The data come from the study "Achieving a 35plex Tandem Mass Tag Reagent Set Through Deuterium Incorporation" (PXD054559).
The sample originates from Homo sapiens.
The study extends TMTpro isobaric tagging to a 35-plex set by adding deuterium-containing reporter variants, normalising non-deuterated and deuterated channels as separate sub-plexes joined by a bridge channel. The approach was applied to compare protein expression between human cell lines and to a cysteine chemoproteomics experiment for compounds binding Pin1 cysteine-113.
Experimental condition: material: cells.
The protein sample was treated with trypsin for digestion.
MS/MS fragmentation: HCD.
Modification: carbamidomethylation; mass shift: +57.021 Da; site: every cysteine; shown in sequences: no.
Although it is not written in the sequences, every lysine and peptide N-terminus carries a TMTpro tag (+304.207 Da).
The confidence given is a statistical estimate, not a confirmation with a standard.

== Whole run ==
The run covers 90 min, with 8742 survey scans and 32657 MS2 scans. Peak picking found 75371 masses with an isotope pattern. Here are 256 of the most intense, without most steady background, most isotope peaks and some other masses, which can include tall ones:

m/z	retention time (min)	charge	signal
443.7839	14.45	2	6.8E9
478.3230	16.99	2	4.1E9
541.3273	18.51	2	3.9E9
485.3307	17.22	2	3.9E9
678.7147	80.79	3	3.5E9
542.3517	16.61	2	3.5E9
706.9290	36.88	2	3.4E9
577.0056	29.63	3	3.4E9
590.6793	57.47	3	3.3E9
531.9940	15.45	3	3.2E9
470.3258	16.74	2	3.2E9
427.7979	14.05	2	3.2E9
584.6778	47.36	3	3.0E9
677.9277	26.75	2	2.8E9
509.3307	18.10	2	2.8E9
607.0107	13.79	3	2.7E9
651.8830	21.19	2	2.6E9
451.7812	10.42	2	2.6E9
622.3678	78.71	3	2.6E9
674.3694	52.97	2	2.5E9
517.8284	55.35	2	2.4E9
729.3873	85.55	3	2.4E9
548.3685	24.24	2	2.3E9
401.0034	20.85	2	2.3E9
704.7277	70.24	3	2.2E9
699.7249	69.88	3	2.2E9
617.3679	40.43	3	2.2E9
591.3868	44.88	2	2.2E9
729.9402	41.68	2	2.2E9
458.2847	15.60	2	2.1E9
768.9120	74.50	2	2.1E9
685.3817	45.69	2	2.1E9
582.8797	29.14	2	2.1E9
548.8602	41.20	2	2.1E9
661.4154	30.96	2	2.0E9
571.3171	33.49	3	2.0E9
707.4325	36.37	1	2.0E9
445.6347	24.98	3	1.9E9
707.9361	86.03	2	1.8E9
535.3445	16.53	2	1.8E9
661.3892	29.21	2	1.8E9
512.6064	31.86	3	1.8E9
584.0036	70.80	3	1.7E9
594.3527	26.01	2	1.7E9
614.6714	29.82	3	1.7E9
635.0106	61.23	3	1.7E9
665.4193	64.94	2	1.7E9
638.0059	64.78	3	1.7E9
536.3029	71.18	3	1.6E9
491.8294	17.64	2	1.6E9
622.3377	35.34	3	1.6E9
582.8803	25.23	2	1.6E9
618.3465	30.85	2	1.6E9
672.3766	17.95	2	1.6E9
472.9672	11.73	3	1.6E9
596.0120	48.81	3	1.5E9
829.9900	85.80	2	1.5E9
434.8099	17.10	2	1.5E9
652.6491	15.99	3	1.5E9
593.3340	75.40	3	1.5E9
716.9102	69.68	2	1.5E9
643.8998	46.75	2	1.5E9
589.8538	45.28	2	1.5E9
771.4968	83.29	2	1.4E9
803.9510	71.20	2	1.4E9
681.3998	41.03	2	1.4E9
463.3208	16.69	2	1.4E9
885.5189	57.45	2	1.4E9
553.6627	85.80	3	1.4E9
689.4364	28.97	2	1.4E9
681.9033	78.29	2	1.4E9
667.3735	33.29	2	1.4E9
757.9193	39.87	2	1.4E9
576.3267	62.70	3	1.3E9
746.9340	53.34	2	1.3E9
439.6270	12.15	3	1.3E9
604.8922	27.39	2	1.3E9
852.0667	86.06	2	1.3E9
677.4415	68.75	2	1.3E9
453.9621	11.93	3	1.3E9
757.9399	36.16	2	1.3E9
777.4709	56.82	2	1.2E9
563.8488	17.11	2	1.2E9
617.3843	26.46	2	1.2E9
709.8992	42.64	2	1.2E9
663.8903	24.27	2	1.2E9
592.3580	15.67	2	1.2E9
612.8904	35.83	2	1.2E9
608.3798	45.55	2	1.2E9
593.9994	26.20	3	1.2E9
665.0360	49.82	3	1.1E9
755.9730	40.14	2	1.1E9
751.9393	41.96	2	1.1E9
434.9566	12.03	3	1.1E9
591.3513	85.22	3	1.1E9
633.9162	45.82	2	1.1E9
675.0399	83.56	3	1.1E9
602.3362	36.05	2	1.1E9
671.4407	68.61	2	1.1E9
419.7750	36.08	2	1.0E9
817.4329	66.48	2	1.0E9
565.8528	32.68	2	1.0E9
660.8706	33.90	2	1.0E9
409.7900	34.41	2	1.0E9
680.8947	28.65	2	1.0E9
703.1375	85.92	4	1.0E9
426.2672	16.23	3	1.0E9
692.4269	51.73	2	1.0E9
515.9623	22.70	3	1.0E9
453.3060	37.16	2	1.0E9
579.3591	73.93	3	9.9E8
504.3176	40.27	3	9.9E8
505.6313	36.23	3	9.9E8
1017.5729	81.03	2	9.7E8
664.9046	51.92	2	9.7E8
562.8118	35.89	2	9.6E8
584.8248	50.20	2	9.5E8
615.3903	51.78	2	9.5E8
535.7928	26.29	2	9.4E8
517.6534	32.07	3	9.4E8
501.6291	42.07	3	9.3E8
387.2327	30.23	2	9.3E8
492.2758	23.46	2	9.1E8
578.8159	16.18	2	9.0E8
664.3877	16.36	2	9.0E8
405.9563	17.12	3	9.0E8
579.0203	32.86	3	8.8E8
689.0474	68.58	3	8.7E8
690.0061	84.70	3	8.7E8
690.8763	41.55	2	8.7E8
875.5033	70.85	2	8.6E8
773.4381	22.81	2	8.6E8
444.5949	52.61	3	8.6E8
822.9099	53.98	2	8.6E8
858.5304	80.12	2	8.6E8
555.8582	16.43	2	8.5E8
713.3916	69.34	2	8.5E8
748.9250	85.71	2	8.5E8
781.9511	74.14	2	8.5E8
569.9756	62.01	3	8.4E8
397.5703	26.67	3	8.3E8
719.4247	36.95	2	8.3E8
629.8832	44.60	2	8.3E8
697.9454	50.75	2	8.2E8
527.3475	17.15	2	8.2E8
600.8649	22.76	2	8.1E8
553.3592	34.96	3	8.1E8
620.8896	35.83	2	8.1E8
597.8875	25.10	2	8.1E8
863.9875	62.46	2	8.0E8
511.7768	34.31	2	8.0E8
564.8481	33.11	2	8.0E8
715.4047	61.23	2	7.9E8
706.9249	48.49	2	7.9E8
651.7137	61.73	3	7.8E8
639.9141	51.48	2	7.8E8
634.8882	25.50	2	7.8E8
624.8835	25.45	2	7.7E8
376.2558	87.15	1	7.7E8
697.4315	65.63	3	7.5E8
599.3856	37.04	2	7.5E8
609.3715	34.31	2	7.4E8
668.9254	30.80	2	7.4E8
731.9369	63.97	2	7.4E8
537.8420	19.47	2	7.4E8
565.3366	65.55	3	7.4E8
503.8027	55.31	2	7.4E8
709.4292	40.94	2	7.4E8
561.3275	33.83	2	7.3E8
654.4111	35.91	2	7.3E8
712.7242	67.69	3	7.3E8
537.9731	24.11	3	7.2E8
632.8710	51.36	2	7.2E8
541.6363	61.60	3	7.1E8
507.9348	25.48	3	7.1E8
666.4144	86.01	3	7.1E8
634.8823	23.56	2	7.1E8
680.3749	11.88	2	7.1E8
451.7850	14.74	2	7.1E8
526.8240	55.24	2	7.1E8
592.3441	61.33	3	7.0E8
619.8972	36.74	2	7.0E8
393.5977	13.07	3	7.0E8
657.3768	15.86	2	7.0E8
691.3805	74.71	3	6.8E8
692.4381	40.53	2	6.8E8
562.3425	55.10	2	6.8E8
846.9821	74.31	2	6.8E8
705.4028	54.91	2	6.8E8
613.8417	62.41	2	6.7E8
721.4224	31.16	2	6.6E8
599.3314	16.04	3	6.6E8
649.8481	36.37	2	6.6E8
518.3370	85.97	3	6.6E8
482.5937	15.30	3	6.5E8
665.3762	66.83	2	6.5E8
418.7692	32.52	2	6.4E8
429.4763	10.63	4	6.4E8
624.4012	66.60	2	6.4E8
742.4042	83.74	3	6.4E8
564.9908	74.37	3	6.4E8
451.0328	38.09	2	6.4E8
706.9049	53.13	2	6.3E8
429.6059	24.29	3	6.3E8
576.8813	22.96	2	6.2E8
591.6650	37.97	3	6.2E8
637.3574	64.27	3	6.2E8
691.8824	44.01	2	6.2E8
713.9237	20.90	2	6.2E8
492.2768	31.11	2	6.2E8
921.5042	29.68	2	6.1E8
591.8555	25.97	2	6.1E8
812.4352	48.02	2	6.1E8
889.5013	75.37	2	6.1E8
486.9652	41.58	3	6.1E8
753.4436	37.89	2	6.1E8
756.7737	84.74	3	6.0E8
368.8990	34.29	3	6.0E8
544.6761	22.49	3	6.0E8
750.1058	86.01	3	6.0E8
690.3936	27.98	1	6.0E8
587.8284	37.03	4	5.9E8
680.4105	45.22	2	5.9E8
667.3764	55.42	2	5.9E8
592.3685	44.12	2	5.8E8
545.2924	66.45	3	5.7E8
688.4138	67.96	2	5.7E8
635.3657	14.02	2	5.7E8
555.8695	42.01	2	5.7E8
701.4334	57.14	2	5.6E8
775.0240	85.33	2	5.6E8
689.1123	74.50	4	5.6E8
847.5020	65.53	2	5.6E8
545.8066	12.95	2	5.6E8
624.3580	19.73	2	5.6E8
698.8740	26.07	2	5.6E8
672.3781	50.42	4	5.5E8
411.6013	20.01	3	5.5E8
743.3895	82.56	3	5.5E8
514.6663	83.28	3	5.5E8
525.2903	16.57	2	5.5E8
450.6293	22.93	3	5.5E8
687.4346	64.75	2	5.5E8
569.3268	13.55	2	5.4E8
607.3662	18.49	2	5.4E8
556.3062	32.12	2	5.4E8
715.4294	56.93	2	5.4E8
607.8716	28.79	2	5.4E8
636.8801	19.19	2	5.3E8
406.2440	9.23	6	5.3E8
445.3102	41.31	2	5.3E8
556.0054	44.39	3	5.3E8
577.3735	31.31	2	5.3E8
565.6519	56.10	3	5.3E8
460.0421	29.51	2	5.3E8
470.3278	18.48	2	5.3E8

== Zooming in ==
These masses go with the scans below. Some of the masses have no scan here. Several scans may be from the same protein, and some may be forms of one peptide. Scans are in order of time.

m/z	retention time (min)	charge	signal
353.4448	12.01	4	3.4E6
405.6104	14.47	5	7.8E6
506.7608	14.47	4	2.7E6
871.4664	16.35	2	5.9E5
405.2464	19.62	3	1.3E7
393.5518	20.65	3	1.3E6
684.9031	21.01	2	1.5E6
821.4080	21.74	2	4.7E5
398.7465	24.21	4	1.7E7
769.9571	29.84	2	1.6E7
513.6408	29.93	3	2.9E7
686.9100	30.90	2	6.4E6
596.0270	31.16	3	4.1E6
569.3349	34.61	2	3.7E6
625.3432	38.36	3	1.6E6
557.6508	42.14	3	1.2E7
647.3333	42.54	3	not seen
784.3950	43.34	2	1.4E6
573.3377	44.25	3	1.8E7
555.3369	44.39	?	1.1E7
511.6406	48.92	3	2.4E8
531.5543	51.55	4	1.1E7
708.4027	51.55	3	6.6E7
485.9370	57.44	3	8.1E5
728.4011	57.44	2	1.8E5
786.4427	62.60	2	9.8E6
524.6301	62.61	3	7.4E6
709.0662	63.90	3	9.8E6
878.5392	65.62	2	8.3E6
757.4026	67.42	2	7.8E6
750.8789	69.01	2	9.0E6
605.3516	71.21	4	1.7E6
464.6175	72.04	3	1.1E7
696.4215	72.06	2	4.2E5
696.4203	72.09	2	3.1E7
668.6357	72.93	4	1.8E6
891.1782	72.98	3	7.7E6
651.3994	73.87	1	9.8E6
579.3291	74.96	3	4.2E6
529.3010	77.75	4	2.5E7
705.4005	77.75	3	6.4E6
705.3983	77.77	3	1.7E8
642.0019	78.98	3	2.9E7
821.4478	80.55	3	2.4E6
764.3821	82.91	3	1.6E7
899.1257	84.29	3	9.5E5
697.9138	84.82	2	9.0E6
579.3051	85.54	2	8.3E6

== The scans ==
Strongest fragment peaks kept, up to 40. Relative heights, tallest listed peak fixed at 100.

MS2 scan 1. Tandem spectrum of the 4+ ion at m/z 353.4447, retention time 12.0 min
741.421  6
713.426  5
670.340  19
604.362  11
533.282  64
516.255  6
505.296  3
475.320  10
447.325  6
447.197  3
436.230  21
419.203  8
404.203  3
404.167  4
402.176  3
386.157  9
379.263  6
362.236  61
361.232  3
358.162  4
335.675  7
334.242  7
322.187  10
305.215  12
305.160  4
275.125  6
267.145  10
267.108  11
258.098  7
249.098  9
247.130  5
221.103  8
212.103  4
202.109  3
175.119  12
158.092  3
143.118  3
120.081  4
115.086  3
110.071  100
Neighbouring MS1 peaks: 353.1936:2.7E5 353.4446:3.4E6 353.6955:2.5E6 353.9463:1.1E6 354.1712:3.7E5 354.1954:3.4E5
Assignment: GIEHHPNFR
Conf.: 99%
Protein: Bifunctional UDP-N-acetylglucosamine 2-epimerase/N-acetylmannosamine kinase (GNE, Q9Y223)
Peak identities:
175.119: y(1)
322.187: y(2)
436.230: y(3)
533.282: y(4)
267.145: y(4)++
670.340: y(5)
335.675: y(5)++
404.203: y(6)++
362.236: b(1)
475.320: b(2)
604.362: b(3)
741.421: b(4)
158.092: y(1)-NH3
305.160: y(2)-NH3
419.203: y(3)-NH3
516.255: y(4)-NH3
334.242: a(1)
447.325: a(2)
713.426: a(4)
212.103: int PN
247.130: int HH-CO
249.098: int EH-H2O
267.108: int EH
275.125: int HH
386.157: int EHH-H2O
404.167: int EHH
110.071: imm. H
120.081: imm. F
305.215: whole tag

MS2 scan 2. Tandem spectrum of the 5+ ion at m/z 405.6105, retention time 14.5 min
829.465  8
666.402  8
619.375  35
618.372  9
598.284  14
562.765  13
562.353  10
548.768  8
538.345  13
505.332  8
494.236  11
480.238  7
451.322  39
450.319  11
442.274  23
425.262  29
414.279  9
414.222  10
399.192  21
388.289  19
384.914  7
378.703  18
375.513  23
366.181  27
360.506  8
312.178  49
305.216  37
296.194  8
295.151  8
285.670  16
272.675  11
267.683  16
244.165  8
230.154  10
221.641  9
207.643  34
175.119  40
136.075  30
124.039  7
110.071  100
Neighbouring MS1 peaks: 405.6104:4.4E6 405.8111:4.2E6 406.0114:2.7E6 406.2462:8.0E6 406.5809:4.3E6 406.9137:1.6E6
Assignment: HQADACHAYQIIHR
Conf.: 99%
Protein: Legumain (LGMN, Q99538)
Peak identities:
175.119: y(1)
312.178: y(2)
425.262: y(3)
538.345: y(4)
666.402: y(5)
829.465: y(6)
442.274: b(1)
221.641: b(1)++
285.670: b(2)++
378.703: b(4)++
414.222: b(5)++
494.236: b(6)++
562.765: b(7)++
375.513: b(7)+++
598.284: b(8)++
399.192: b(8)+++
295.151: y(2)-NH3
414.279: a(1)
110.071: imm. H
136.075: imm. Y
305.216: whole tag

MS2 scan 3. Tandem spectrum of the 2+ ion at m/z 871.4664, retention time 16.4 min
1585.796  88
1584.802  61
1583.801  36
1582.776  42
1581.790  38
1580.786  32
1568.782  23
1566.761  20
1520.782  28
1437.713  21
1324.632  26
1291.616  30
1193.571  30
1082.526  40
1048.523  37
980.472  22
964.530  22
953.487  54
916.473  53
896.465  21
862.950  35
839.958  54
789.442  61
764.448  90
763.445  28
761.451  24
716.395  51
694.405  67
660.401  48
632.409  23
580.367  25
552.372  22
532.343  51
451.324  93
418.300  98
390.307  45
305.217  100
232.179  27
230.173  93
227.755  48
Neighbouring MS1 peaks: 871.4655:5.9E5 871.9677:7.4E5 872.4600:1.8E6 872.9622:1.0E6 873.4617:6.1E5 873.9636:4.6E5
Assignment: LNQEGSDNEK
Conf.: 99%
Protein: Protein Hook homolog 3 (HOOK3, Q86VS8)
Peak identities:
451.324: y(1)
580.367: y(2)
694.405: y(3)
896.465: y(5)
953.487: y(6)
1082.526: y(7)
1324.632: y(9)
418.300: b(1)
532.343: b(2)
660.401: b(3)
789.442: b(4)
1048.523: b(7)
1291.616: b(9)
1193.571: y(8)-NH3
916.473: b(6)-NH3
390.307: a(1)
632.409: a(3)
761.451: a(4)
862.950: parent-NH3++
305.217: whole tag

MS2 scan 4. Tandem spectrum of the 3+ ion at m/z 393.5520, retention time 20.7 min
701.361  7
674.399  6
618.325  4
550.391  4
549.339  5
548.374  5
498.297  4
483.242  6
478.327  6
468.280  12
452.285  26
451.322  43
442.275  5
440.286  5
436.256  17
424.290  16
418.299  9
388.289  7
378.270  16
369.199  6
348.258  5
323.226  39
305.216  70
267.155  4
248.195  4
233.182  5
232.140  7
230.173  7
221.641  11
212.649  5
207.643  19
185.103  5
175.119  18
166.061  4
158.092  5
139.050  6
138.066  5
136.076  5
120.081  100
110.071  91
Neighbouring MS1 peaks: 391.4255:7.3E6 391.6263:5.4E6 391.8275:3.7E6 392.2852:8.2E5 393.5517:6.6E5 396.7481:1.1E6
Assignment: MIFNHGR
Conf.: 99%
Protein: Glomulin (GLMN, Q92990)
Peak identities:
175.119: y(1)
232.140: y(2)
369.199: y(3)
185.103: y(3)++
483.242: y(4)
436.256: b(1)
549.339: b(2)
158.092: y(1)-NH3
110.071: imm. H
120.081: imm. F
305.216: whole tag

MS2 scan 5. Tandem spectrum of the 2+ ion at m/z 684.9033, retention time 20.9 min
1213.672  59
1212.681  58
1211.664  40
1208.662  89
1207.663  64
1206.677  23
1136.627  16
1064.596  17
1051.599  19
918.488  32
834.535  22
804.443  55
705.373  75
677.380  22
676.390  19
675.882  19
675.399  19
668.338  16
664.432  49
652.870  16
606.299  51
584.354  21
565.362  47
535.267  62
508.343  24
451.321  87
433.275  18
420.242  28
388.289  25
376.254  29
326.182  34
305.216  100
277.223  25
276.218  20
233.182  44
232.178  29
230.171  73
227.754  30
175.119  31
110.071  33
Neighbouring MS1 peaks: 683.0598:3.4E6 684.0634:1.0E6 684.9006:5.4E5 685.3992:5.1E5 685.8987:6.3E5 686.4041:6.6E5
Assignment: DDAVVNK
Conf.: 98%
Protein: Protein NEDD1 (NEDD1, Q8NHV4)
Peak identities:
451.321: y(1)
565.362: y(2)
664.432: y(3)
834.535: y(5)
420.242: b(1)
535.267: b(2)
606.299: b(3)
705.373: b(4)
804.443: b(5)
918.488: b(6)
677.380: a(4)
676.390: parent-NH3++
305.216: whole tag

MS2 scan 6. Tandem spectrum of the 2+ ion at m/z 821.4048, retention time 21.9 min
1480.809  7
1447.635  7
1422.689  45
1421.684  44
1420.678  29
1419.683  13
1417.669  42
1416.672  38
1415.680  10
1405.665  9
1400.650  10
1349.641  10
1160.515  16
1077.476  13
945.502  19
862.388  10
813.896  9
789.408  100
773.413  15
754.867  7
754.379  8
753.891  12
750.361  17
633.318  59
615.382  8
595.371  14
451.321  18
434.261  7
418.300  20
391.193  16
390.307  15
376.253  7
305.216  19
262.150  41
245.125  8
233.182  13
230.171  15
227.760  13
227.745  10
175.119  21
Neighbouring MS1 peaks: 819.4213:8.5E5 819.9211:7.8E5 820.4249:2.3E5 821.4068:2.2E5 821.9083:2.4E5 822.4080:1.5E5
Assignment: LM[+15.9949]NTNDLEESR
Conf.: 99%
Protein: Legumain (LGMN, Q99538)
Peak identities:
175.119: y(1)
262.150: y(2)
391.193: y(3)
633.318: y(5)
862.388: y(7)
1077.476: y(9)
418.300: b(1)
245.125: y(2)-NH3
1160.515: y(10)-CH4SO
390.307: a(1)
789.408: parent-CH4SO++
305.216: whole tag

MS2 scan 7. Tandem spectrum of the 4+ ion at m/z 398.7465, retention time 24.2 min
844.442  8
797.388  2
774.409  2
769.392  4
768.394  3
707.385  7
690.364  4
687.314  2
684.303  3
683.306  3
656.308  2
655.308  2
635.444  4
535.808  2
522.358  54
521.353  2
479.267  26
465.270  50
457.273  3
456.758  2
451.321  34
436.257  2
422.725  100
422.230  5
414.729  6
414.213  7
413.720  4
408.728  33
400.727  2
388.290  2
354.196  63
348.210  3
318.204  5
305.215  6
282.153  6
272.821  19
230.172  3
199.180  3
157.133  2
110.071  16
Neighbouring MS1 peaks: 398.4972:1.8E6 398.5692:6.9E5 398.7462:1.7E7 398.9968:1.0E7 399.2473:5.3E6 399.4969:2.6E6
Assignment: MRDHLIAK
Conf.: 99%
Protein: Signal recognition particle receptor subunit alpha (SRPRA, P08240)
Peak identities:
451.321: y(1)
522.358: y(2)
635.444: y(3)
436.257: b(1)
707.385: b(3)
354.196: b(3)++
844.442: b(4)
422.725: b(4)++
282.153: b(4)+++
479.267: b(5)++
535.808: b(6)++
690.364: b(3)-NH3
413.720: b(4)-H2O++
414.213: b(4)-NH3++
110.071: imm. H
305.215: whole tag

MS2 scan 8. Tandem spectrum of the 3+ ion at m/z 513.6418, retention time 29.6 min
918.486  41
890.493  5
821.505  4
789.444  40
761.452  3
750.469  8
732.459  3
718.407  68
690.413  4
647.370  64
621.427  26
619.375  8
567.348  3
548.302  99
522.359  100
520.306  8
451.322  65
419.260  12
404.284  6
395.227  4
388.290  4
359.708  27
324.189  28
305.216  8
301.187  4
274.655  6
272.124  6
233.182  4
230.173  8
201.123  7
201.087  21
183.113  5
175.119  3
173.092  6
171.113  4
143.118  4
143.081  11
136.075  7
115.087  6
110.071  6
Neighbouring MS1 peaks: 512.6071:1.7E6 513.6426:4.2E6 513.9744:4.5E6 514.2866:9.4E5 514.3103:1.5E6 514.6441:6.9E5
Assignment: NEVAAEVAK
Conf.: 99%
Protein: Methionine--tRNA ligase, cytoplasmic (MARS1, P56192)
Peak identities:
451.322: y(1)
522.359: y(2)
621.427: y(3)
750.469: y(4)
821.505: y(5)
419.260: b(1)
548.302: b(2)
647.370: b(3)
718.407: b(4)
789.444: b(5)
918.486: b(6)
732.459: y(4)-H2O
520.306: a(2)
619.375: a(3)
690.413: a(4)
761.452: a(5)
890.493: a(6)
115.087: int AA-CO
143.081: int AA
143.118: int VA-CO
171.113: int VA
173.092: int AE-CO
201.087: int AE
272.124: int AAE
305.216: whole tag

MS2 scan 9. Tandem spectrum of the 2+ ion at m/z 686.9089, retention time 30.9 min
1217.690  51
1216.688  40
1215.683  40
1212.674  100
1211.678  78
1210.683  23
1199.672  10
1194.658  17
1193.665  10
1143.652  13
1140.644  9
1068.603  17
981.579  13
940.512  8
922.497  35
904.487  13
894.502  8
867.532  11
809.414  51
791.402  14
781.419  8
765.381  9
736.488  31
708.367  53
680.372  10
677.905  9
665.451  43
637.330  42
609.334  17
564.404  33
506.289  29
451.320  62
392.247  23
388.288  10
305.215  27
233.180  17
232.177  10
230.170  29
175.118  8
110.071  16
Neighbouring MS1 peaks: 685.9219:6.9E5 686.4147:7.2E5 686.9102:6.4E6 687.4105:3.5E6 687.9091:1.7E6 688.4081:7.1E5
Assignment: SNMATLK
Conf.: 99%
Protein: Isoform 3 of L-lactate dehydrogenase A chain (LDHA, P00338-3)
Peak identities:
451.320: y(1)
564.404: y(2)
665.451: y(3)
736.488: y(4)
867.532: y(5)
981.579: y(6)
392.247: b(1)
506.289: b(2)
637.330: b(3)
708.367: b(4)
809.414: b(5)
922.497: b(6)
791.402: b(5)-H2O
904.487: b(6)-H2O
609.334: a(3)
680.372: a(4)
781.419: a(5)
894.502: a(6)
677.905: parent-H2O++
305.215: whole tag

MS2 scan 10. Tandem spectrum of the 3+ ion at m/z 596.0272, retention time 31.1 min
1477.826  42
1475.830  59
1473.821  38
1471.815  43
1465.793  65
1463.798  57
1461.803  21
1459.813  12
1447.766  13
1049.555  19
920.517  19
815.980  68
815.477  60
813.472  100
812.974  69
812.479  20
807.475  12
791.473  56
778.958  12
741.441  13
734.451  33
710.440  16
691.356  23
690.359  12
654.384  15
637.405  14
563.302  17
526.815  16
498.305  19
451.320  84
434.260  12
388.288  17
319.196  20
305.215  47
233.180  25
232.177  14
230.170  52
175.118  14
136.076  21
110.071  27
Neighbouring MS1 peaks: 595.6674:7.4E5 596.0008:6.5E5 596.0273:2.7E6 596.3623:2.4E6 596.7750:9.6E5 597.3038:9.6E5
Assignment: KEEGPWK
Conf.: 99%
Protein: Translation initiation factor IF-2, mitochondrial (MTIF2, P46199)
Peak identities:
451.320: y(1)
637.405: y(2)
734.451: y(3)
791.473: y(4)
920.517: y(5)
1049.555: y(6)
498.305: b(3)++
526.815: b(4)++
305.215: whole tag

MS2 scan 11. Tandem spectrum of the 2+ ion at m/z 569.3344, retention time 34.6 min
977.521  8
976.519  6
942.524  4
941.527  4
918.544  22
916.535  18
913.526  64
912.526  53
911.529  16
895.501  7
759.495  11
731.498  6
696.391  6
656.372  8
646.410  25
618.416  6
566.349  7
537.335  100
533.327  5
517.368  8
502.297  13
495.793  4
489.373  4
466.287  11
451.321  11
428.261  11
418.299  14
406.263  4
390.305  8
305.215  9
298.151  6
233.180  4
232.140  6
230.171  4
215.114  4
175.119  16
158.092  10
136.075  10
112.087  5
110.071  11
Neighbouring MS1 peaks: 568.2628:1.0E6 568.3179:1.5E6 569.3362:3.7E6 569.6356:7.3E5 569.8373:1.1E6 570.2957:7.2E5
Assignment: IVELM[+15.9949]GR
Conf.: 99%
Protein: Glycerol-3-phosphate dehydrogenase, mitochondrial (GPD2, P43304)
Peak identities:
175.119: y(1)
232.140: y(2)
418.299: b(1)
517.368: b(2)
646.410: b(3)
759.495: b(4)
158.092: y(1)-NH3
215.114: y(2)-NH3
428.261: y(4)-CH4SO
656.372: y(6)-CH4SO
390.305: a(1)
489.373: a(2)
618.416: a(3)
731.498: a(4)
537.335: parent-CH4SO++
112.087: imm. R-NH3
305.215: whole tag

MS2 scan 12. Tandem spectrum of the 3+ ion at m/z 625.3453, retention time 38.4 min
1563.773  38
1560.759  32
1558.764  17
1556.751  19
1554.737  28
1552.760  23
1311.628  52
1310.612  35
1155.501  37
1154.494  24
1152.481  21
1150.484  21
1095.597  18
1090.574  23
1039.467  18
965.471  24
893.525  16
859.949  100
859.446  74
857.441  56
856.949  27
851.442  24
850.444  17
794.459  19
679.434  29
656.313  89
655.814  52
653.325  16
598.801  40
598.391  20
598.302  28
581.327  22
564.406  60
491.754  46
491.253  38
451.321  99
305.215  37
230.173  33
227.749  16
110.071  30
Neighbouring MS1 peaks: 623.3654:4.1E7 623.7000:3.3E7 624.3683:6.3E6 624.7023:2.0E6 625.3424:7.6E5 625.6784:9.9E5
Assignment: FEREDVDDIK
Conf.: 99%
Protein: Synaptosomal-associated protein 47 (SNAP47, Q5SQN1)
Peak identities:
451.321: y(1)
564.406: y(2)
679.434: y(3)
794.459: y(4)
893.525: y(5)
581.327: b(2)
491.253: b(5)++
598.302: b(7)++
1310.612: b(8)
655.814: b(8)++
305.215: whole tag
491.754: b(5)++ 13C
598.801: b(7)++ 13C

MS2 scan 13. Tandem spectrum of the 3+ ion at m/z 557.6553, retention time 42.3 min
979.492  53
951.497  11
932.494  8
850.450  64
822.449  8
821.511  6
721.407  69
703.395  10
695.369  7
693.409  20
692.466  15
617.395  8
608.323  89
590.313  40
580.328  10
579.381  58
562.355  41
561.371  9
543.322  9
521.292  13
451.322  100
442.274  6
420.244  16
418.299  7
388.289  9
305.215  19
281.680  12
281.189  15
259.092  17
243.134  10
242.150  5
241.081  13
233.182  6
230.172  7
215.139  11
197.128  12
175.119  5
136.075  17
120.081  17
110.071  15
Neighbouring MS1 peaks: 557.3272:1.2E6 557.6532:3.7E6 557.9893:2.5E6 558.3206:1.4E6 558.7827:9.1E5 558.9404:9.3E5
Assignment: DTSLEELQK
Conf.: 99%
Protein: Stathmin-3 (STMN3, Q9NZ72)
Peak identities:
451.322: y(1)
579.381: y(2)
692.466: y(3)
821.511: y(4)
420.244: b(1)
521.292: b(2)
608.323: b(3)
721.407: b(4)
850.450: b(5)
979.492: b(6)
561.371: y(2)-H2O
562.355: y(2)-NH3
281.680: y(2)-NH3++
590.313: b(3)-H2O
703.395: b(4)-H2O
580.328: a(3)
693.409: a(4)
951.497: a(6)
215.139: int LE-CO
241.081: int EE-H2O
242.150: int LQ
243.134: int LE
259.092: int EE
305.215: whole tag

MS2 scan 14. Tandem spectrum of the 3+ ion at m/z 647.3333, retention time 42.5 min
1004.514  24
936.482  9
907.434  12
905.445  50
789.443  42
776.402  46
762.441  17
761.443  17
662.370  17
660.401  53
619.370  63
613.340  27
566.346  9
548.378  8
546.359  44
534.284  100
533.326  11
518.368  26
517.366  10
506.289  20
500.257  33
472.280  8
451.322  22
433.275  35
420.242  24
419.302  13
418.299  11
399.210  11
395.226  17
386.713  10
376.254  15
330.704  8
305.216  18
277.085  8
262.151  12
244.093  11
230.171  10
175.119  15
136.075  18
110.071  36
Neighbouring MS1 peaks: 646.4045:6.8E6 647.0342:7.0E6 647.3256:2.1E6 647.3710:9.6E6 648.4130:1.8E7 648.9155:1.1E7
Assignment: AGLNEM[+15.9949]VEYITHSR
Conf.: 99%
Protein: Serine/threonine-protein phosphatase 2A 56 kDa regulatory subunit delta isoform (PPP2R5D, Q14738)
Peak identities:
175.119: y(1)
262.151: y(2)
399.210: y(3)
500.257: y(4)
613.340: y(5)
776.402: y(6)
905.445: y(7)
1004.514: y(8)
376.254: b(1)
433.275: b(2)
546.359: b(3)
660.401: b(4)
789.443: b(5)
936.482: b(6)
518.368: a(3)
761.443: a(5)
244.093: int NE
277.085: int EM[+15.9949]
110.071: imm. H
136.075: imm. Y
305.216: whole tag

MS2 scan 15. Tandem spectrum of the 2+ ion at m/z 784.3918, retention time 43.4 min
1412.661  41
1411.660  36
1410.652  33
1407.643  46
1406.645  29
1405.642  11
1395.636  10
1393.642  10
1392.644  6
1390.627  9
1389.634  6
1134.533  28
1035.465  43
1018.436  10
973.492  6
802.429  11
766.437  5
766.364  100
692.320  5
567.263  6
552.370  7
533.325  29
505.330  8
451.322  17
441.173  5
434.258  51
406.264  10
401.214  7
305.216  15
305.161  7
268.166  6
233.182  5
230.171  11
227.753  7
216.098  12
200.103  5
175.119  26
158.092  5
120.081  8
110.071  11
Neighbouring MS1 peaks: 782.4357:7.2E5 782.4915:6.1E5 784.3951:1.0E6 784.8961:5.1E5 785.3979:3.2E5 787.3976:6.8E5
Assignment: EVPGDGNCLFR
Conf.: 90%
Protein: OTU domain-containing protein 3 (OTUD3, Q5T2D3)
Peak identities:
175.119: y(1)
766.364: y(6)
1035.465: y(9)
1134.533: y(10)
434.258: b(1)
533.325: b(2)
802.429: b(5)
973.492: b(7)
158.092: y(1)-NH3
305.161: y(2)-NH3
692.320: y(5)-NH3
1018.436: y(9)-NH3
406.264: a(1)
505.330: a(2)
441.173: int PGDGN
120.081: imm. F
305.216: whole tag

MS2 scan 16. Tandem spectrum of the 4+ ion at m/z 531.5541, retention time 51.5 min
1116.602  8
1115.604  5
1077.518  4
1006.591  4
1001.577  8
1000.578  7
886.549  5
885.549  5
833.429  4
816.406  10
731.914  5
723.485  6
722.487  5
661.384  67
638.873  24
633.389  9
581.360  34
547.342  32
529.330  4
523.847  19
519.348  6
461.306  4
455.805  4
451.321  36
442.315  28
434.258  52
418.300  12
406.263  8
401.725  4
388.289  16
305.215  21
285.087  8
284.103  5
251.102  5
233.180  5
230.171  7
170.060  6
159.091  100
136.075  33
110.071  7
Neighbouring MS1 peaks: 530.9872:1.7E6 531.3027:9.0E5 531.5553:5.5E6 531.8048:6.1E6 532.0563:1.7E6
Assignment: ELNWDDYKK
Conf.: 99%
Protein: Glycerol-3-phosphate dehydrogenase, mitochondrial (GPD2, P43304)
Peak identities:
451.321: y(1)
442.315: y(2)++
523.847: y(3)++
581.360: y(4)++
638.873: y(5)++
731.914: y(6)++
434.258: b(1)
547.342: b(2)
661.384: b(3)
1077.518: b(6)
529.330: b(2)-H2O
406.263: a(1)
519.348: a(2)
633.389: a(3)
136.075: imm. Y
159.091: imm. W
305.215: whole tag

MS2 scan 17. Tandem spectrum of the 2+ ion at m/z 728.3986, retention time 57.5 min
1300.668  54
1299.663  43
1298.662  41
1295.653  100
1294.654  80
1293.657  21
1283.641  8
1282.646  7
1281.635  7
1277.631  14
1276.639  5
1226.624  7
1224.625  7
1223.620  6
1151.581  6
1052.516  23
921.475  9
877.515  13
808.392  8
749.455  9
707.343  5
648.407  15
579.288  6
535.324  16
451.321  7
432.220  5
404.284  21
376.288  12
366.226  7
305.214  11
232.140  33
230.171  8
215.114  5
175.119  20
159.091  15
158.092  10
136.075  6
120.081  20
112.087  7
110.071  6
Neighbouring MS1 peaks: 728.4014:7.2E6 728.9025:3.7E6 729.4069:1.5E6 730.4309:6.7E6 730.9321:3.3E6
Assignment: VMLTQFAEGR
Conf.: 99%
Protein: Twinkle mtDNA helicase (TWNK, Q96RR1)
Peak identities:
175.119: y(1)
232.140: y(2)
432.220: y(4)
579.288: y(5)
707.343: y(6)
808.392: y(7)
921.475: y(8)
1052.516: y(9)
404.284: b(1)
535.324: b(2)
648.407: b(3)
749.455: b(4)
877.515: b(5)
158.092: y(1)-NH3
215.114: y(2)-NH3
376.288: a(1)
112.087: imm. R-NH3
120.081: imm. F
305.214: whole tag

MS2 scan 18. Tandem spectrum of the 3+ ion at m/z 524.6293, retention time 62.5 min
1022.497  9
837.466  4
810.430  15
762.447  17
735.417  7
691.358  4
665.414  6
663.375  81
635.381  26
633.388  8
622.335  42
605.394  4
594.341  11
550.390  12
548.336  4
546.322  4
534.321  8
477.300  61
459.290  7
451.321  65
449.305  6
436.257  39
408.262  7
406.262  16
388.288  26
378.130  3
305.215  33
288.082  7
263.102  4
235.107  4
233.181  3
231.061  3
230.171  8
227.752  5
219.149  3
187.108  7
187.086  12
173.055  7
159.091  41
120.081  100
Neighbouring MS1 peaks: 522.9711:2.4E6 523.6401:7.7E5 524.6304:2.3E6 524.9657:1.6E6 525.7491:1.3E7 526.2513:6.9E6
Assignment: MWLGDDVK
Conf.: 99%
Protein: Bifunctional UDP-N-acetylglucosamine 2-epimerase/N-acetylmannosamine kinase (GNE, Q9Y223)
Peak identities:
451.321: y(1)
550.390: y(2)
665.414: y(3)
837.466: y(5)
436.257: b(1)
622.335: b(2)
735.417: b(3)
1022.497: b(6)
408.262: a(1)
594.341: a(2)
288.082: int GDD
159.091: imm. W
305.215: whole tag

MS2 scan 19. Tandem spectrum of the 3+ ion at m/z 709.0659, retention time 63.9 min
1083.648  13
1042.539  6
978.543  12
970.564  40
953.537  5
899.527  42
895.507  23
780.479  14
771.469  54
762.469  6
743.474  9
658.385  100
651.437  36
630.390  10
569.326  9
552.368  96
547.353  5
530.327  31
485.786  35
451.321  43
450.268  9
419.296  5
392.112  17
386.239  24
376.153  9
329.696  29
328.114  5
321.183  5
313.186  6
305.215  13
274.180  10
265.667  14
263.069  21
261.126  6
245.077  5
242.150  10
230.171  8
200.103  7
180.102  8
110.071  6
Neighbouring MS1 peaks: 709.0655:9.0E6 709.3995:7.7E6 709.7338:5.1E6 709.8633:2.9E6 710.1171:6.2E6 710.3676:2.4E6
Assignment: PQQIQALM[+15.9949]DEVTK
Conf.: 99%
Protein: Methionine--tRNA ligase, cytoplasmic (MARS1, P56192)
Peak identities:
451.321: y(1)
552.368: y(2)
651.437: y(3)
780.479: y(4)
895.507: y(5)
1042.539: y(6)
530.327: b(2)
658.385: b(3)
771.469: b(4)
899.527: b(5)
970.564: b(6)
1083.648: b(7)
762.469: y(4)-H2O
978.543: y(6)-CH4SO
953.537: b(6)-NH3
630.390: a(3)
743.474: a(4)
200.103: int QA
242.150: int QI
245.077: int DE
261.126: int LM[+15.9949]
263.069: int M[+15.9949]D
313.186: int IQA
376.153: int LM[+15.9949]D
392.112: int M[+15.9949]DE
305.215: whole tag

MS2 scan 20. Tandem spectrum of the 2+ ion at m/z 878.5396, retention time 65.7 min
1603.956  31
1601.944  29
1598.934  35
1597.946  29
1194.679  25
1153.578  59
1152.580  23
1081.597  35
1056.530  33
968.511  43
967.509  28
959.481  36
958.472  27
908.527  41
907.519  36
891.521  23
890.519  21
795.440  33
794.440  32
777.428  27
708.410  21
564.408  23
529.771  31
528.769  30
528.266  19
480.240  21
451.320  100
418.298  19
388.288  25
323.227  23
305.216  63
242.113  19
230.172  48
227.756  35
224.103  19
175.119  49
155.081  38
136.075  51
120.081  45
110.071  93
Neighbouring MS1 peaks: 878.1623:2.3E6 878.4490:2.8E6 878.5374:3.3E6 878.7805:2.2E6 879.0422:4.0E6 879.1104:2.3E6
Assignment: no confident match

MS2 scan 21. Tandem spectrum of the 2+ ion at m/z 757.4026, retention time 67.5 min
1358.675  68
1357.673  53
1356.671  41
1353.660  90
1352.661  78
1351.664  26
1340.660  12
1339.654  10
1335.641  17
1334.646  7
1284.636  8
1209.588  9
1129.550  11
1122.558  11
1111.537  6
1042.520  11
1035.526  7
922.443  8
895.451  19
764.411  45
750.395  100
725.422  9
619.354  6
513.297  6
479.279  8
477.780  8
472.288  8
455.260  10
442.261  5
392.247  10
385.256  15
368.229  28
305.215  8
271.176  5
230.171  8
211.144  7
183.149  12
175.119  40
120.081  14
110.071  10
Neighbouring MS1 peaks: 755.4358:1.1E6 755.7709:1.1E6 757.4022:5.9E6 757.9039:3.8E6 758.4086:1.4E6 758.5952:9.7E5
Assignment: SSLGDMFSPIR
Conf.: 99%
Protein: Protein NEDD1 (NEDD1, Q8NHV4)
Peak identities:
175.119: y(1)
385.256: y(3)
472.288: y(4)
619.354: y(5)
750.395: y(6)
922.443: y(8)
1035.526: y(9)
1122.558: y(10)
392.247: b(1)
479.279: b(2)
764.411: b(5)
895.451: b(6)
1042.520: b(7)
1129.550: b(8)
271.176: y(2)-NH3
368.229: y(3)-NH3
455.260: y(4)-NH3
1111.537: b(8)-H2O
183.149: int PI-CO
211.144: int PI
120.081: imm. F
305.215: whole tag

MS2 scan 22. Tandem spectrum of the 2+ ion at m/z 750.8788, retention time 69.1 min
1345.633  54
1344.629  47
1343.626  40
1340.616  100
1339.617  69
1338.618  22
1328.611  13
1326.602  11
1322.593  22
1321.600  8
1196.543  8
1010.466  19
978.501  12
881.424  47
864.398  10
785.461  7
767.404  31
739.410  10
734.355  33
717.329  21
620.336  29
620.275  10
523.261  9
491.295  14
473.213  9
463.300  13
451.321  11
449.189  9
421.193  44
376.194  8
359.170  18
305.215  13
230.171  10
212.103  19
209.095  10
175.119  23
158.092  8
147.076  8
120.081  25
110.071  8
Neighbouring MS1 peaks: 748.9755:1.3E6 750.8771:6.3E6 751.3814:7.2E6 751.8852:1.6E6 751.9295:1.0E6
Assignment: WEFPNFNSR
Conf.: 99%
Protein: FAST kinase domain-containing protein 4 (TBRG4, Q969Z0)
Peak identities:
175.119: y(1)
376.194: y(3)
523.261: y(4)
734.355: y(6)
881.424: y(7)
1010.466: y(8)
491.295: b(1)
620.336: b(2)
767.404: b(3)
978.501: b(5)
158.092: y(1)-NH3
359.170: y(3)-NH3
620.275: y(5)-NH3
717.329: y(6)-NH3
864.398: y(7)-NH3
463.300: a(1)
739.410: a(3)
473.213: int PNFN
120.081: imm. F
305.215: whole tag

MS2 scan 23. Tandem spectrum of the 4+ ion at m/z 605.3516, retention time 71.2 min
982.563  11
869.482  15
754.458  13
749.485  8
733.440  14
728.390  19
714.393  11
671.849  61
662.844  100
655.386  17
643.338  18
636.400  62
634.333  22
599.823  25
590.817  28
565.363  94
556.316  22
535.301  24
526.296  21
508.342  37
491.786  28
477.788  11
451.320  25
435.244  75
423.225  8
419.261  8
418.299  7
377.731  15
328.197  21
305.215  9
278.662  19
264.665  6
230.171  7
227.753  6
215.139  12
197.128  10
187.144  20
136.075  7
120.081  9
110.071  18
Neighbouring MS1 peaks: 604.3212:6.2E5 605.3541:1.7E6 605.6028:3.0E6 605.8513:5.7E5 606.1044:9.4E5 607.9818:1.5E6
Assignment: NHVVDISESGLITIAGGK
Conf.: 99%
Protein: Glycerol-3-phosphate dehydrogenase, mitochondrial (GPD2, P43304)
Peak identities:
451.320: y(1)
508.342: y(2)
565.363: y(3)
636.400: y(4)
749.485: y(5)
419.261: b(1)
556.316: b(2)
278.662: b(2)++
655.386: b(3)
328.197: b(3)++
754.458: b(4)
377.731: b(4)++
869.482: b(5)
435.244: b(5)++
982.563: b(6)
491.786: b(6)++
535.301: b(7)++
599.823: b(8)++
643.338: b(9)++
671.849: b(10)++
728.390: b(11)++
526.296: b(7)-H2O++
590.817: b(8)-H2O++
634.333: b(9)-H2O++
662.844: b(10)-H2O++
187.144: int IT-CO
197.128: int IT-H2O
215.139: int IT
110.071: imm. H
305.215: whole tag

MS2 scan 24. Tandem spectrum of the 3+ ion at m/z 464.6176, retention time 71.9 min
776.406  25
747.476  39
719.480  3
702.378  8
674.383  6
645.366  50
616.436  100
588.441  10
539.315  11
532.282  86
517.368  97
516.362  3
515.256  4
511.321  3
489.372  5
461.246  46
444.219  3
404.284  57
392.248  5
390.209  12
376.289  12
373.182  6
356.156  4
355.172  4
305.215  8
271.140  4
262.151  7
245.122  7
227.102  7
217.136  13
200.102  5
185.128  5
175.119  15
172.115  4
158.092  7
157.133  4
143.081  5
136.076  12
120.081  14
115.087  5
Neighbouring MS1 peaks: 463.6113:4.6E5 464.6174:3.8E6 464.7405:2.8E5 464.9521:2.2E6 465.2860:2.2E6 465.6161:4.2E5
Assignment: VLVMLAAQSR
Conf.: 99%
Protein: FAST kinase domain-containing protein 4 (TBRG4, Q969Z0)
Peak identities:
175.119: y(1)
262.151: y(2)
390.209: y(3)
461.246: y(4)
532.282: y(5)
645.366: y(6)
776.406: y(7)
404.284: b(1)
517.368: b(2)
616.436: b(3)
747.476: b(4)
158.092: y(1)-NH3
245.122: y(2)-NH3
373.182: y(3)-NH3
444.219: y(4)-NH3
515.256: y(5)-NH3
376.289: a(1)
489.372: a(2)
588.441: a(3)
719.480: a(4)
115.087: int AA-CO
143.081: int AA
157.133: int LA-CO
185.128: int LA
200.102: int AQ
271.140: int AAQ
305.215: whole tag

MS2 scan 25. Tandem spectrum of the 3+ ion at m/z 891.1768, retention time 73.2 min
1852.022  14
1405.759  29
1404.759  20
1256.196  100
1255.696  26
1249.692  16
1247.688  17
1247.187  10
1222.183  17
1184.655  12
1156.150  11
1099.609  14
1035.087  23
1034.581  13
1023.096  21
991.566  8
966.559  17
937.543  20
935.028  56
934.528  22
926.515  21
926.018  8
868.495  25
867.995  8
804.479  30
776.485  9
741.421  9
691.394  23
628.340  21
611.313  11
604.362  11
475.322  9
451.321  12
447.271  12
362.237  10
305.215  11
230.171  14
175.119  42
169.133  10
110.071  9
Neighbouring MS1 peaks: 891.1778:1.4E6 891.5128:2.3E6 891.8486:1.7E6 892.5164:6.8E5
Assignment: GLESLPPLRPQQNPVLPVAGER
Conf.: 90%
Protein: Methionine--tRNA ligase, cytoplasmic (MARS1, P56192)
Peak identities:
175.119: y(1)
628.340: y(6)
741.421: y(7)
937.543: y(9)
1404.759: y(13)
934.528: y(17)++
1034.581: y(19)++
362.237: b(1)
475.322: b(2)
604.362: b(3)
691.394: b(4)
804.479: b(5)
867.995: b(13)++
611.313: y(6)-NH3
926.018: y(17)-NH3++
776.485: a(5)
305.215: whole tag
1035.087: y(19)++ 13C
1405.759: y(13) 13C

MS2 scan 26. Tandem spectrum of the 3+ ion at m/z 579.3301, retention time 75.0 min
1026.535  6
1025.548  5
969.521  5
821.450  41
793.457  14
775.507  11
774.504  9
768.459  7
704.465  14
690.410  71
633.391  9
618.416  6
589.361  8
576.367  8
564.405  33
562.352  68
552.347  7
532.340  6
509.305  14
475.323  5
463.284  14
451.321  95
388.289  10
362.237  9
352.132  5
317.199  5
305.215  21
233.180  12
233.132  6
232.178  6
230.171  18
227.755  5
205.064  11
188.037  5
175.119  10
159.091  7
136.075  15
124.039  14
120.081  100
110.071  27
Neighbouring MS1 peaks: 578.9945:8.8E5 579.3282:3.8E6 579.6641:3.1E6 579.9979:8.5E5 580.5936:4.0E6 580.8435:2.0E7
Assignment: GTLGGMFGM[+15.9949]LK
Conf.: 99%
Protein: Signal recognition particle receptor subunit alpha (SRPRA, P08240)
Peak identities:
451.321: y(1)
564.405: y(2)
768.459: y(4)
362.237: b(1)
463.284: b(2)
576.367: b(3)
633.391: b(4)
690.410: b(5)
821.450: b(6)
1025.548: b(8)
704.465: y(4)-CH4SO
793.457: a(6)
205.064: int GM[+15.9949]
352.132: int FGM[+15.9949]
120.081: imm. F
305.215: whole tag

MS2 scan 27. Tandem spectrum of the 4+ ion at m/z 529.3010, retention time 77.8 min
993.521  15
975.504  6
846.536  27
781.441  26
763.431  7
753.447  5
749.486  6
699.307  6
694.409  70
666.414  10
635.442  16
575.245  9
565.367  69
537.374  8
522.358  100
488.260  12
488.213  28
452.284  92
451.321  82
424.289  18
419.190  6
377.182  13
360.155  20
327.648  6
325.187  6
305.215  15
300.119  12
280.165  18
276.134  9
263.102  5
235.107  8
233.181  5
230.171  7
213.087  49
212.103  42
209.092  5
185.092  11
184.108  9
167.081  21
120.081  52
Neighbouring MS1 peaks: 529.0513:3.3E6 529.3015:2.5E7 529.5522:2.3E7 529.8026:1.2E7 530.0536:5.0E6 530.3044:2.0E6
Assignment: FLESPDFQPNIAK
Conf.: 99%
Protein: Serine/threonine-protein phosphatase 2A 56 kDa regulatory subunit delta isoform (PPP2R5D, Q14738) (or a close relative)
Peak identities:
451.321: y(1)
522.358: y(2)
635.442: y(3)
749.486: y(4)
846.536: y(5)
452.284: b(1)
565.367: b(2)
694.409: b(3)
781.441: b(4)
993.521: b(6)
763.431: b(4)-H2O
975.504: b(6)-H2O
424.289: a(1)
537.374: a(2)
666.414: a(3)
753.447: a(4)
167.081: int SP-H2O
184.108: int PN-CO
185.092: int SP
212.103: int PN
213.087: int PD
235.107: int DF-CO
263.102: int DF
276.134: int FQ
300.119: int SPD
325.187: int PNI
360.155: int PDF
488.213: int PDFQ
699.307: int PDFQPN
120.081: imm. F
305.215: whole tag

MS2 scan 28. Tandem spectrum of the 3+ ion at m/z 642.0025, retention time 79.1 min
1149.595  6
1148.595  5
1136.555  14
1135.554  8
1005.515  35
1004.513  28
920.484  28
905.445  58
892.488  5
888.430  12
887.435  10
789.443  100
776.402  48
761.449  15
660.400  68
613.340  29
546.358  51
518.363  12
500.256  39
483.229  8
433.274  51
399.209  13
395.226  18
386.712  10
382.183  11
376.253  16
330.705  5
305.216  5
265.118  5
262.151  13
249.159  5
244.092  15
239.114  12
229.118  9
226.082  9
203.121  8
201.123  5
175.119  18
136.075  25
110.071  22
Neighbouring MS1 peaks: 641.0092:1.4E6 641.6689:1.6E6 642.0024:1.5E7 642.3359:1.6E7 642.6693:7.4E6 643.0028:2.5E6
Against scan 14, the neutral mass is about 15.99 Da lighter. Recurring here: scan 14's y(1), y(2), y(3), y(4), y(5), y(6), y(7) and y(8). Shifted by that mass: scan 14's b(6) to 920.484.
Assignment: AGLNEMVEYITHSR
Conf.: 99%
Protein: Serine/threonine-protein phosphatase 2A 56 kDa regulatory subunit delta isoform (PPP2R5D, Q14738)
Peak identities:
175.119: y(1)
262.151: y(2)
399.209: y(3)
500.256: y(4)
613.340: y(5)
776.402: y(6)
905.445: y(7)
1004.513: y(8)
1135.554: y(9)
376.253: b(1)
433.274: b(2)
546.358: b(3)
660.400: b(4)
789.443: b(5)
920.484: b(6)
1148.595: b(8)
382.183: y(3)-NH3
483.229: y(4)-NH3
887.435: y(7)-H2O
888.430: y(7)-NH3
518.363: a(3)
761.449: a(5)
892.488: a(6)
201.123: int VE-CO
226.082: int NE-H2O
229.118: int VE
239.114: int TH
244.092: int NE
110.071: imm. H
136.075: imm. Y
305.216: whole tag
1005.515: y(8) 13C
1149.595: b(8) 13C

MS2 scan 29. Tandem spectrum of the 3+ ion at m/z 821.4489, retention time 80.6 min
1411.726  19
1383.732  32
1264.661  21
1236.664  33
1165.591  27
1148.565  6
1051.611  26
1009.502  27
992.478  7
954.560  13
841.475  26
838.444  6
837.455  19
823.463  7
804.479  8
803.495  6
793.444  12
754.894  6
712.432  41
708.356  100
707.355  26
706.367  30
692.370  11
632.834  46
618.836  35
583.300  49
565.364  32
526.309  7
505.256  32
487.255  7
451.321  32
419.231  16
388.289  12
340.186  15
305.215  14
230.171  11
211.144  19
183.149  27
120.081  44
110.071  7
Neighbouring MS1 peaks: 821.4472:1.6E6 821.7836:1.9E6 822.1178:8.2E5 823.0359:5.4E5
Assignment: NRFDGDVGVFPLEFNK
Conf.: 99%
Protein: Twinkle mtDNA helicase (TWNK, Q96RR1)
Peak identities:
451.321: y(1)
565.364: y(2)
712.432: y(3)
841.475: y(4)
954.560: y(5)
1051.611: y(6)
526.309: y(6)++
837.455: b(4)
419.231: b(4)++
1009.502: b(6)
505.256: b(6)++
1165.591: b(8)
583.300: b(8)++
1264.661: b(9)
632.834: b(9)++
1411.726: b(10)
706.367: b(10)++
754.894: b(11)++
823.463: y(4)-H2O
992.478: b(6)-NH3
1148.565: b(8)-NH3
1236.664: a(9)
1383.732: a(10)
183.149: int PL-CO
211.144: int PL
340.186: int PLE
487.255: int FPLE
120.081: imm. F
305.215: whole tag

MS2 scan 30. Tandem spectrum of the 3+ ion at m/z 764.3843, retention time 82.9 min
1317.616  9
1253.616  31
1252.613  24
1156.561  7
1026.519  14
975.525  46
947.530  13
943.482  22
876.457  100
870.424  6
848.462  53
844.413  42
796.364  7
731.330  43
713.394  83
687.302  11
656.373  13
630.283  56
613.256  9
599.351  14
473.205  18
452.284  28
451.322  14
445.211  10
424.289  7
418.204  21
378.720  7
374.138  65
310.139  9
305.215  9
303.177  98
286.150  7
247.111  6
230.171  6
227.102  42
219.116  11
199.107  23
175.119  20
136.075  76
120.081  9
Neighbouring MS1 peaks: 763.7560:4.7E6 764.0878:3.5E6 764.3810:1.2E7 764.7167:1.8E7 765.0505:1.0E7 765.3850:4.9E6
Assignment: FFGGYVPEM[+15.9949]VLTPDDQR
Conf.: 99%
Protein: Methionine--tRNA ligase, cytoplasmic (MARS1, P56192)
Peak identities:
175.119: y(1)
303.177: y(2)
418.204: y(3)
630.283: y(5)
731.330: y(6)
844.413: y(7)
943.482: y(8)
452.284: b(1)
599.351: b(2)
656.373: b(3)
713.394: b(4)
876.457: b(5)
975.525: b(6)
286.150: y(2)-NH3
613.256: y(5)-NH3
1026.519: y(9)-CH4SO
1252.613: y(11)-CH4SO
424.289: a(1)
848.462: a(5)
947.530: a(6)
199.107: int TP
219.116: int M[+15.9949]V-CO
227.102: int PE
247.111: int M[+15.9949]V
374.138: int PEM[+15.9949]
473.205: int VPEM[+15.9949]
120.081: imm. F
136.075: imm. Y
305.215: whole tag
1253.616: y(11)-CH4SO 13C

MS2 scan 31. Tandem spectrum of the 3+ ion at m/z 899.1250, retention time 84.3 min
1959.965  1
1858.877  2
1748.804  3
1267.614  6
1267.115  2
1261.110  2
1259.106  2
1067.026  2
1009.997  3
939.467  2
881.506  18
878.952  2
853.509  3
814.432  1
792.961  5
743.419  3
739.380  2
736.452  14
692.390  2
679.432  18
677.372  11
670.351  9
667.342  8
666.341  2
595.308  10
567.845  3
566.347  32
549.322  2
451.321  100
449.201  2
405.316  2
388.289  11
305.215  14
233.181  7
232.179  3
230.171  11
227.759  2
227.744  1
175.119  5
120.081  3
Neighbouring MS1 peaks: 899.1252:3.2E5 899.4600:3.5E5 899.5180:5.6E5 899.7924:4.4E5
Assignment: TNTAVRPYCFIEFDNFIQR
Conf.: 90%
Protein: Vesicle-trafficking protein SEC22a (SEC22A, Q96IW7)
Peak identities:
175.119: y(1)
677.372: y(5)
939.467: y(7)
1748.804: y(13)
692.390: b(4)
814.432: b(11)++
878.952: b(12)++
1009.997: b(14)++
1067.026: b(15)++
120.081: imm. F
305.215: whole tag

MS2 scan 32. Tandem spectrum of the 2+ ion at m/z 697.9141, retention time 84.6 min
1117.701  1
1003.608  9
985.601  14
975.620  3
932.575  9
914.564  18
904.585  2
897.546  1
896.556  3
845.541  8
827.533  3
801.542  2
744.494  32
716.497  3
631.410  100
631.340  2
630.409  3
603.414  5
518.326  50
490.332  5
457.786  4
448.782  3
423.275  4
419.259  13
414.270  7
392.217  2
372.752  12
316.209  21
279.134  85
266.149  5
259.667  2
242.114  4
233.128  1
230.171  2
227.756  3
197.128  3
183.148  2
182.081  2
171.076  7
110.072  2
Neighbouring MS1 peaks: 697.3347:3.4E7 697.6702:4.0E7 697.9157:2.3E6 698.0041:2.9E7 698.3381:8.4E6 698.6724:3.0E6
Assignment: NVLITSALPY
Conf.: 99%
Protein: Methionine--tRNA ligase, cytoplasmic (MARS1, P56192)
Peak identities:
182.081: y(1)
279.134: y(2)
392.217: y(3)
419.259: b(1)
518.326: b(2)
631.410: b(3)
744.494: b(4)
845.541: b(5)
932.575: b(6)
1003.608: b(7)
827.533: b(5)-H2O
914.564: b(6)-H2O
985.601: b(7)-H2O
490.332: a(2)
603.414: a(3)
716.497: a(4)
904.585: a(6)
975.620: a(7)

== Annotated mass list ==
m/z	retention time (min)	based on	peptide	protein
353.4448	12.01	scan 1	GIEHHPNFR	GNE
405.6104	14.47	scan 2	HQADACHAYQIIHR	LGMN
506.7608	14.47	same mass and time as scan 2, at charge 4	HQADACHAYQIIHR	LGMN
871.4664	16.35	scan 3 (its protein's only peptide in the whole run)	LNQEGSDNEK	HOOK3 (rests on one peptide)
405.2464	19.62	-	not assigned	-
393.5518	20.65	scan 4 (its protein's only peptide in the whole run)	MIFNHGR	GLMN (rests on one peptide)
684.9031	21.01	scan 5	DDAVVNK	NEDD1
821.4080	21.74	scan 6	LM[+15.9949]NTNDLEESR	LGMN
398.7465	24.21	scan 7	MRDHLIAK	SRPRA
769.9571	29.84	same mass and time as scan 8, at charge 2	NEVAAEVAK	MARS1
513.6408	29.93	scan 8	NEVAAEVAK	MARS1
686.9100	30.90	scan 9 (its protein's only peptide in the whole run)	SNMATLK	LDHA (rests on one peptide)
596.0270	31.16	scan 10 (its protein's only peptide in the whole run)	KEEGPWK	MTIF2 (rests on one peptide)
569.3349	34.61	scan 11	IVELM[+15.9949]GR	GPD2
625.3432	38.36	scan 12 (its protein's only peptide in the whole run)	FEREDVDDIK	SNAP47 (rests on one peptide)
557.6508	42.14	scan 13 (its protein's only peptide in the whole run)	DTSLEELQK	STMN3 (rests on one peptide)
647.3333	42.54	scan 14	AGLNEM[+15.9949]VEYITHSR	PPP2R5D
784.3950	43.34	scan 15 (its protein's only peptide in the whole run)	EVPGDGNCLFR	OTUD3 (rests on one peptide)
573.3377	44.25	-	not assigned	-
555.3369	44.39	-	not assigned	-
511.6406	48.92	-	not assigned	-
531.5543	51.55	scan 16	ELNWDDYKK	GPD2
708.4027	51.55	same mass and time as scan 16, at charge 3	ELNWDDYKK	GPD2
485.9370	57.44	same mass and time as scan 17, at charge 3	VMLTQFAEGR	TWNK
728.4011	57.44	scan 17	VMLTQFAEGR	TWNK
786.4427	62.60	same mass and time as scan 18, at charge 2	MWLGDDVK	GNE
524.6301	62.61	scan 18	MWLGDDVK	GNE
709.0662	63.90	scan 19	PQQIQALM[+15.9949]DEVTK	MARS1
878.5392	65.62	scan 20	not assigned	-
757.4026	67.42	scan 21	SSLGDMFSPIR	NEDD1
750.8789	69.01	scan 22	WEFPNFNSR	TBRG4
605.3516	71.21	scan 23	NHVVDISESGLITIAGGK	GPD2
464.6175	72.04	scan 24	VLVMLAAQSR	TBRG4
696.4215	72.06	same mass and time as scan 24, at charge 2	VLVMLAAQSR	TBRG4
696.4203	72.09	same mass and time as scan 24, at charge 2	VLVMLAAQSR	TBRG4
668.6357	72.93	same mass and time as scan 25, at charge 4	GLESLPPLRPQQNPVLPVAGER	MARS1
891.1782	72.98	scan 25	GLESLPPLRPQQNPVLPVAGER	MARS1
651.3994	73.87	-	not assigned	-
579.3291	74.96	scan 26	GTLGGMFGM[+15.9949]LK	SRPRA
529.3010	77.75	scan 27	FLESPDFQPNIAK	PPP2R5D (or a close relative)
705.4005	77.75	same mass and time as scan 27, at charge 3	FLESPDFQPNIAK	PPP2R5D (or a close relative)
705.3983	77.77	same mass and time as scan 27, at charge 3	FLESPDFQPNIAK	PPP2R5D (or a close relative)
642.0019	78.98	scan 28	AGLNEMVEYITHSR	PPP2R5D
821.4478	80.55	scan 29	NRFDGDVGVFPLEFNK	TWNK
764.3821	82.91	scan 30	FFGGYVPEM[+15.9949]VLTPDDQR	MARS1
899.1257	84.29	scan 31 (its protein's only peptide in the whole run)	TNTAVRPYCFIEFDNFIQR	SEC22A (rests on one peptide)
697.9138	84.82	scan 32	NVLITSALPY	MARS1
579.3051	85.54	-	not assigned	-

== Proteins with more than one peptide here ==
- Scans 1 and 18: 2 peptides of Bifunctional UDP-N-acetylglucosamine 2-epimerase/N-acetylmannosamine kinase (GNE, Q9Y223). These scans cover residues 203-210 and 269-277 of its 722 residues.
- Scans 2 and 6: 2 peptides of Legumain (LGMN, Q99538). These scans cover residues 45-58 and 319-329 of its 433 residues.
- Scans 5 and 21: 2 peptides of Protein NEDD1 (NEDD1, Q8NHV4). These scans cover residues 404-421 of its 660 residues.
- Scans 7 and 26: 2 peptides of Signal recognition particle receptor subunit alpha (SRPRA, P08240). These scans cover residues 315-325 and 345-352 of its 638 residues.
- Scans 8, 19, 25, 30 and 32: 5 peptides of Methionine--tRNA ligase, cytoplasmic (MARS1, P56192). These scans cover residues 243-274, 664-680, 839-851 and 867-875 of its 900 residues.
- Scans 11, 16 and 23: 3 peptides of Glycerol-3-phosphate dehydrogenase, mitochondrial (GPD2, P43304). These scans cover residues 419-436 and 573-588 of its 727 residues.
- Scans 14, 27 and 28: 2 peptides of Serine/threonine-protein phosphatase 2A 56 kDa regulatory subunit delta isoform (PPP2R5D, Q14738). These scans cover residues 147-160 and 220-232 of its 602 residues. 1 of the peptides could also come from a close relative.
- Scans 17 and 29: 2 peptides of Twinkle mtDNA helicase (TWNK, Q96RR1). These scans cover residues 454-463 and 608-623 of its 684 residues.
- Scans 22 and 24: 2 peptides of FAST kinase domain-containing protein 4 (TBRG4, Q969Z0). These scans cover residues 261-270 and 566-574 of its 631 residues.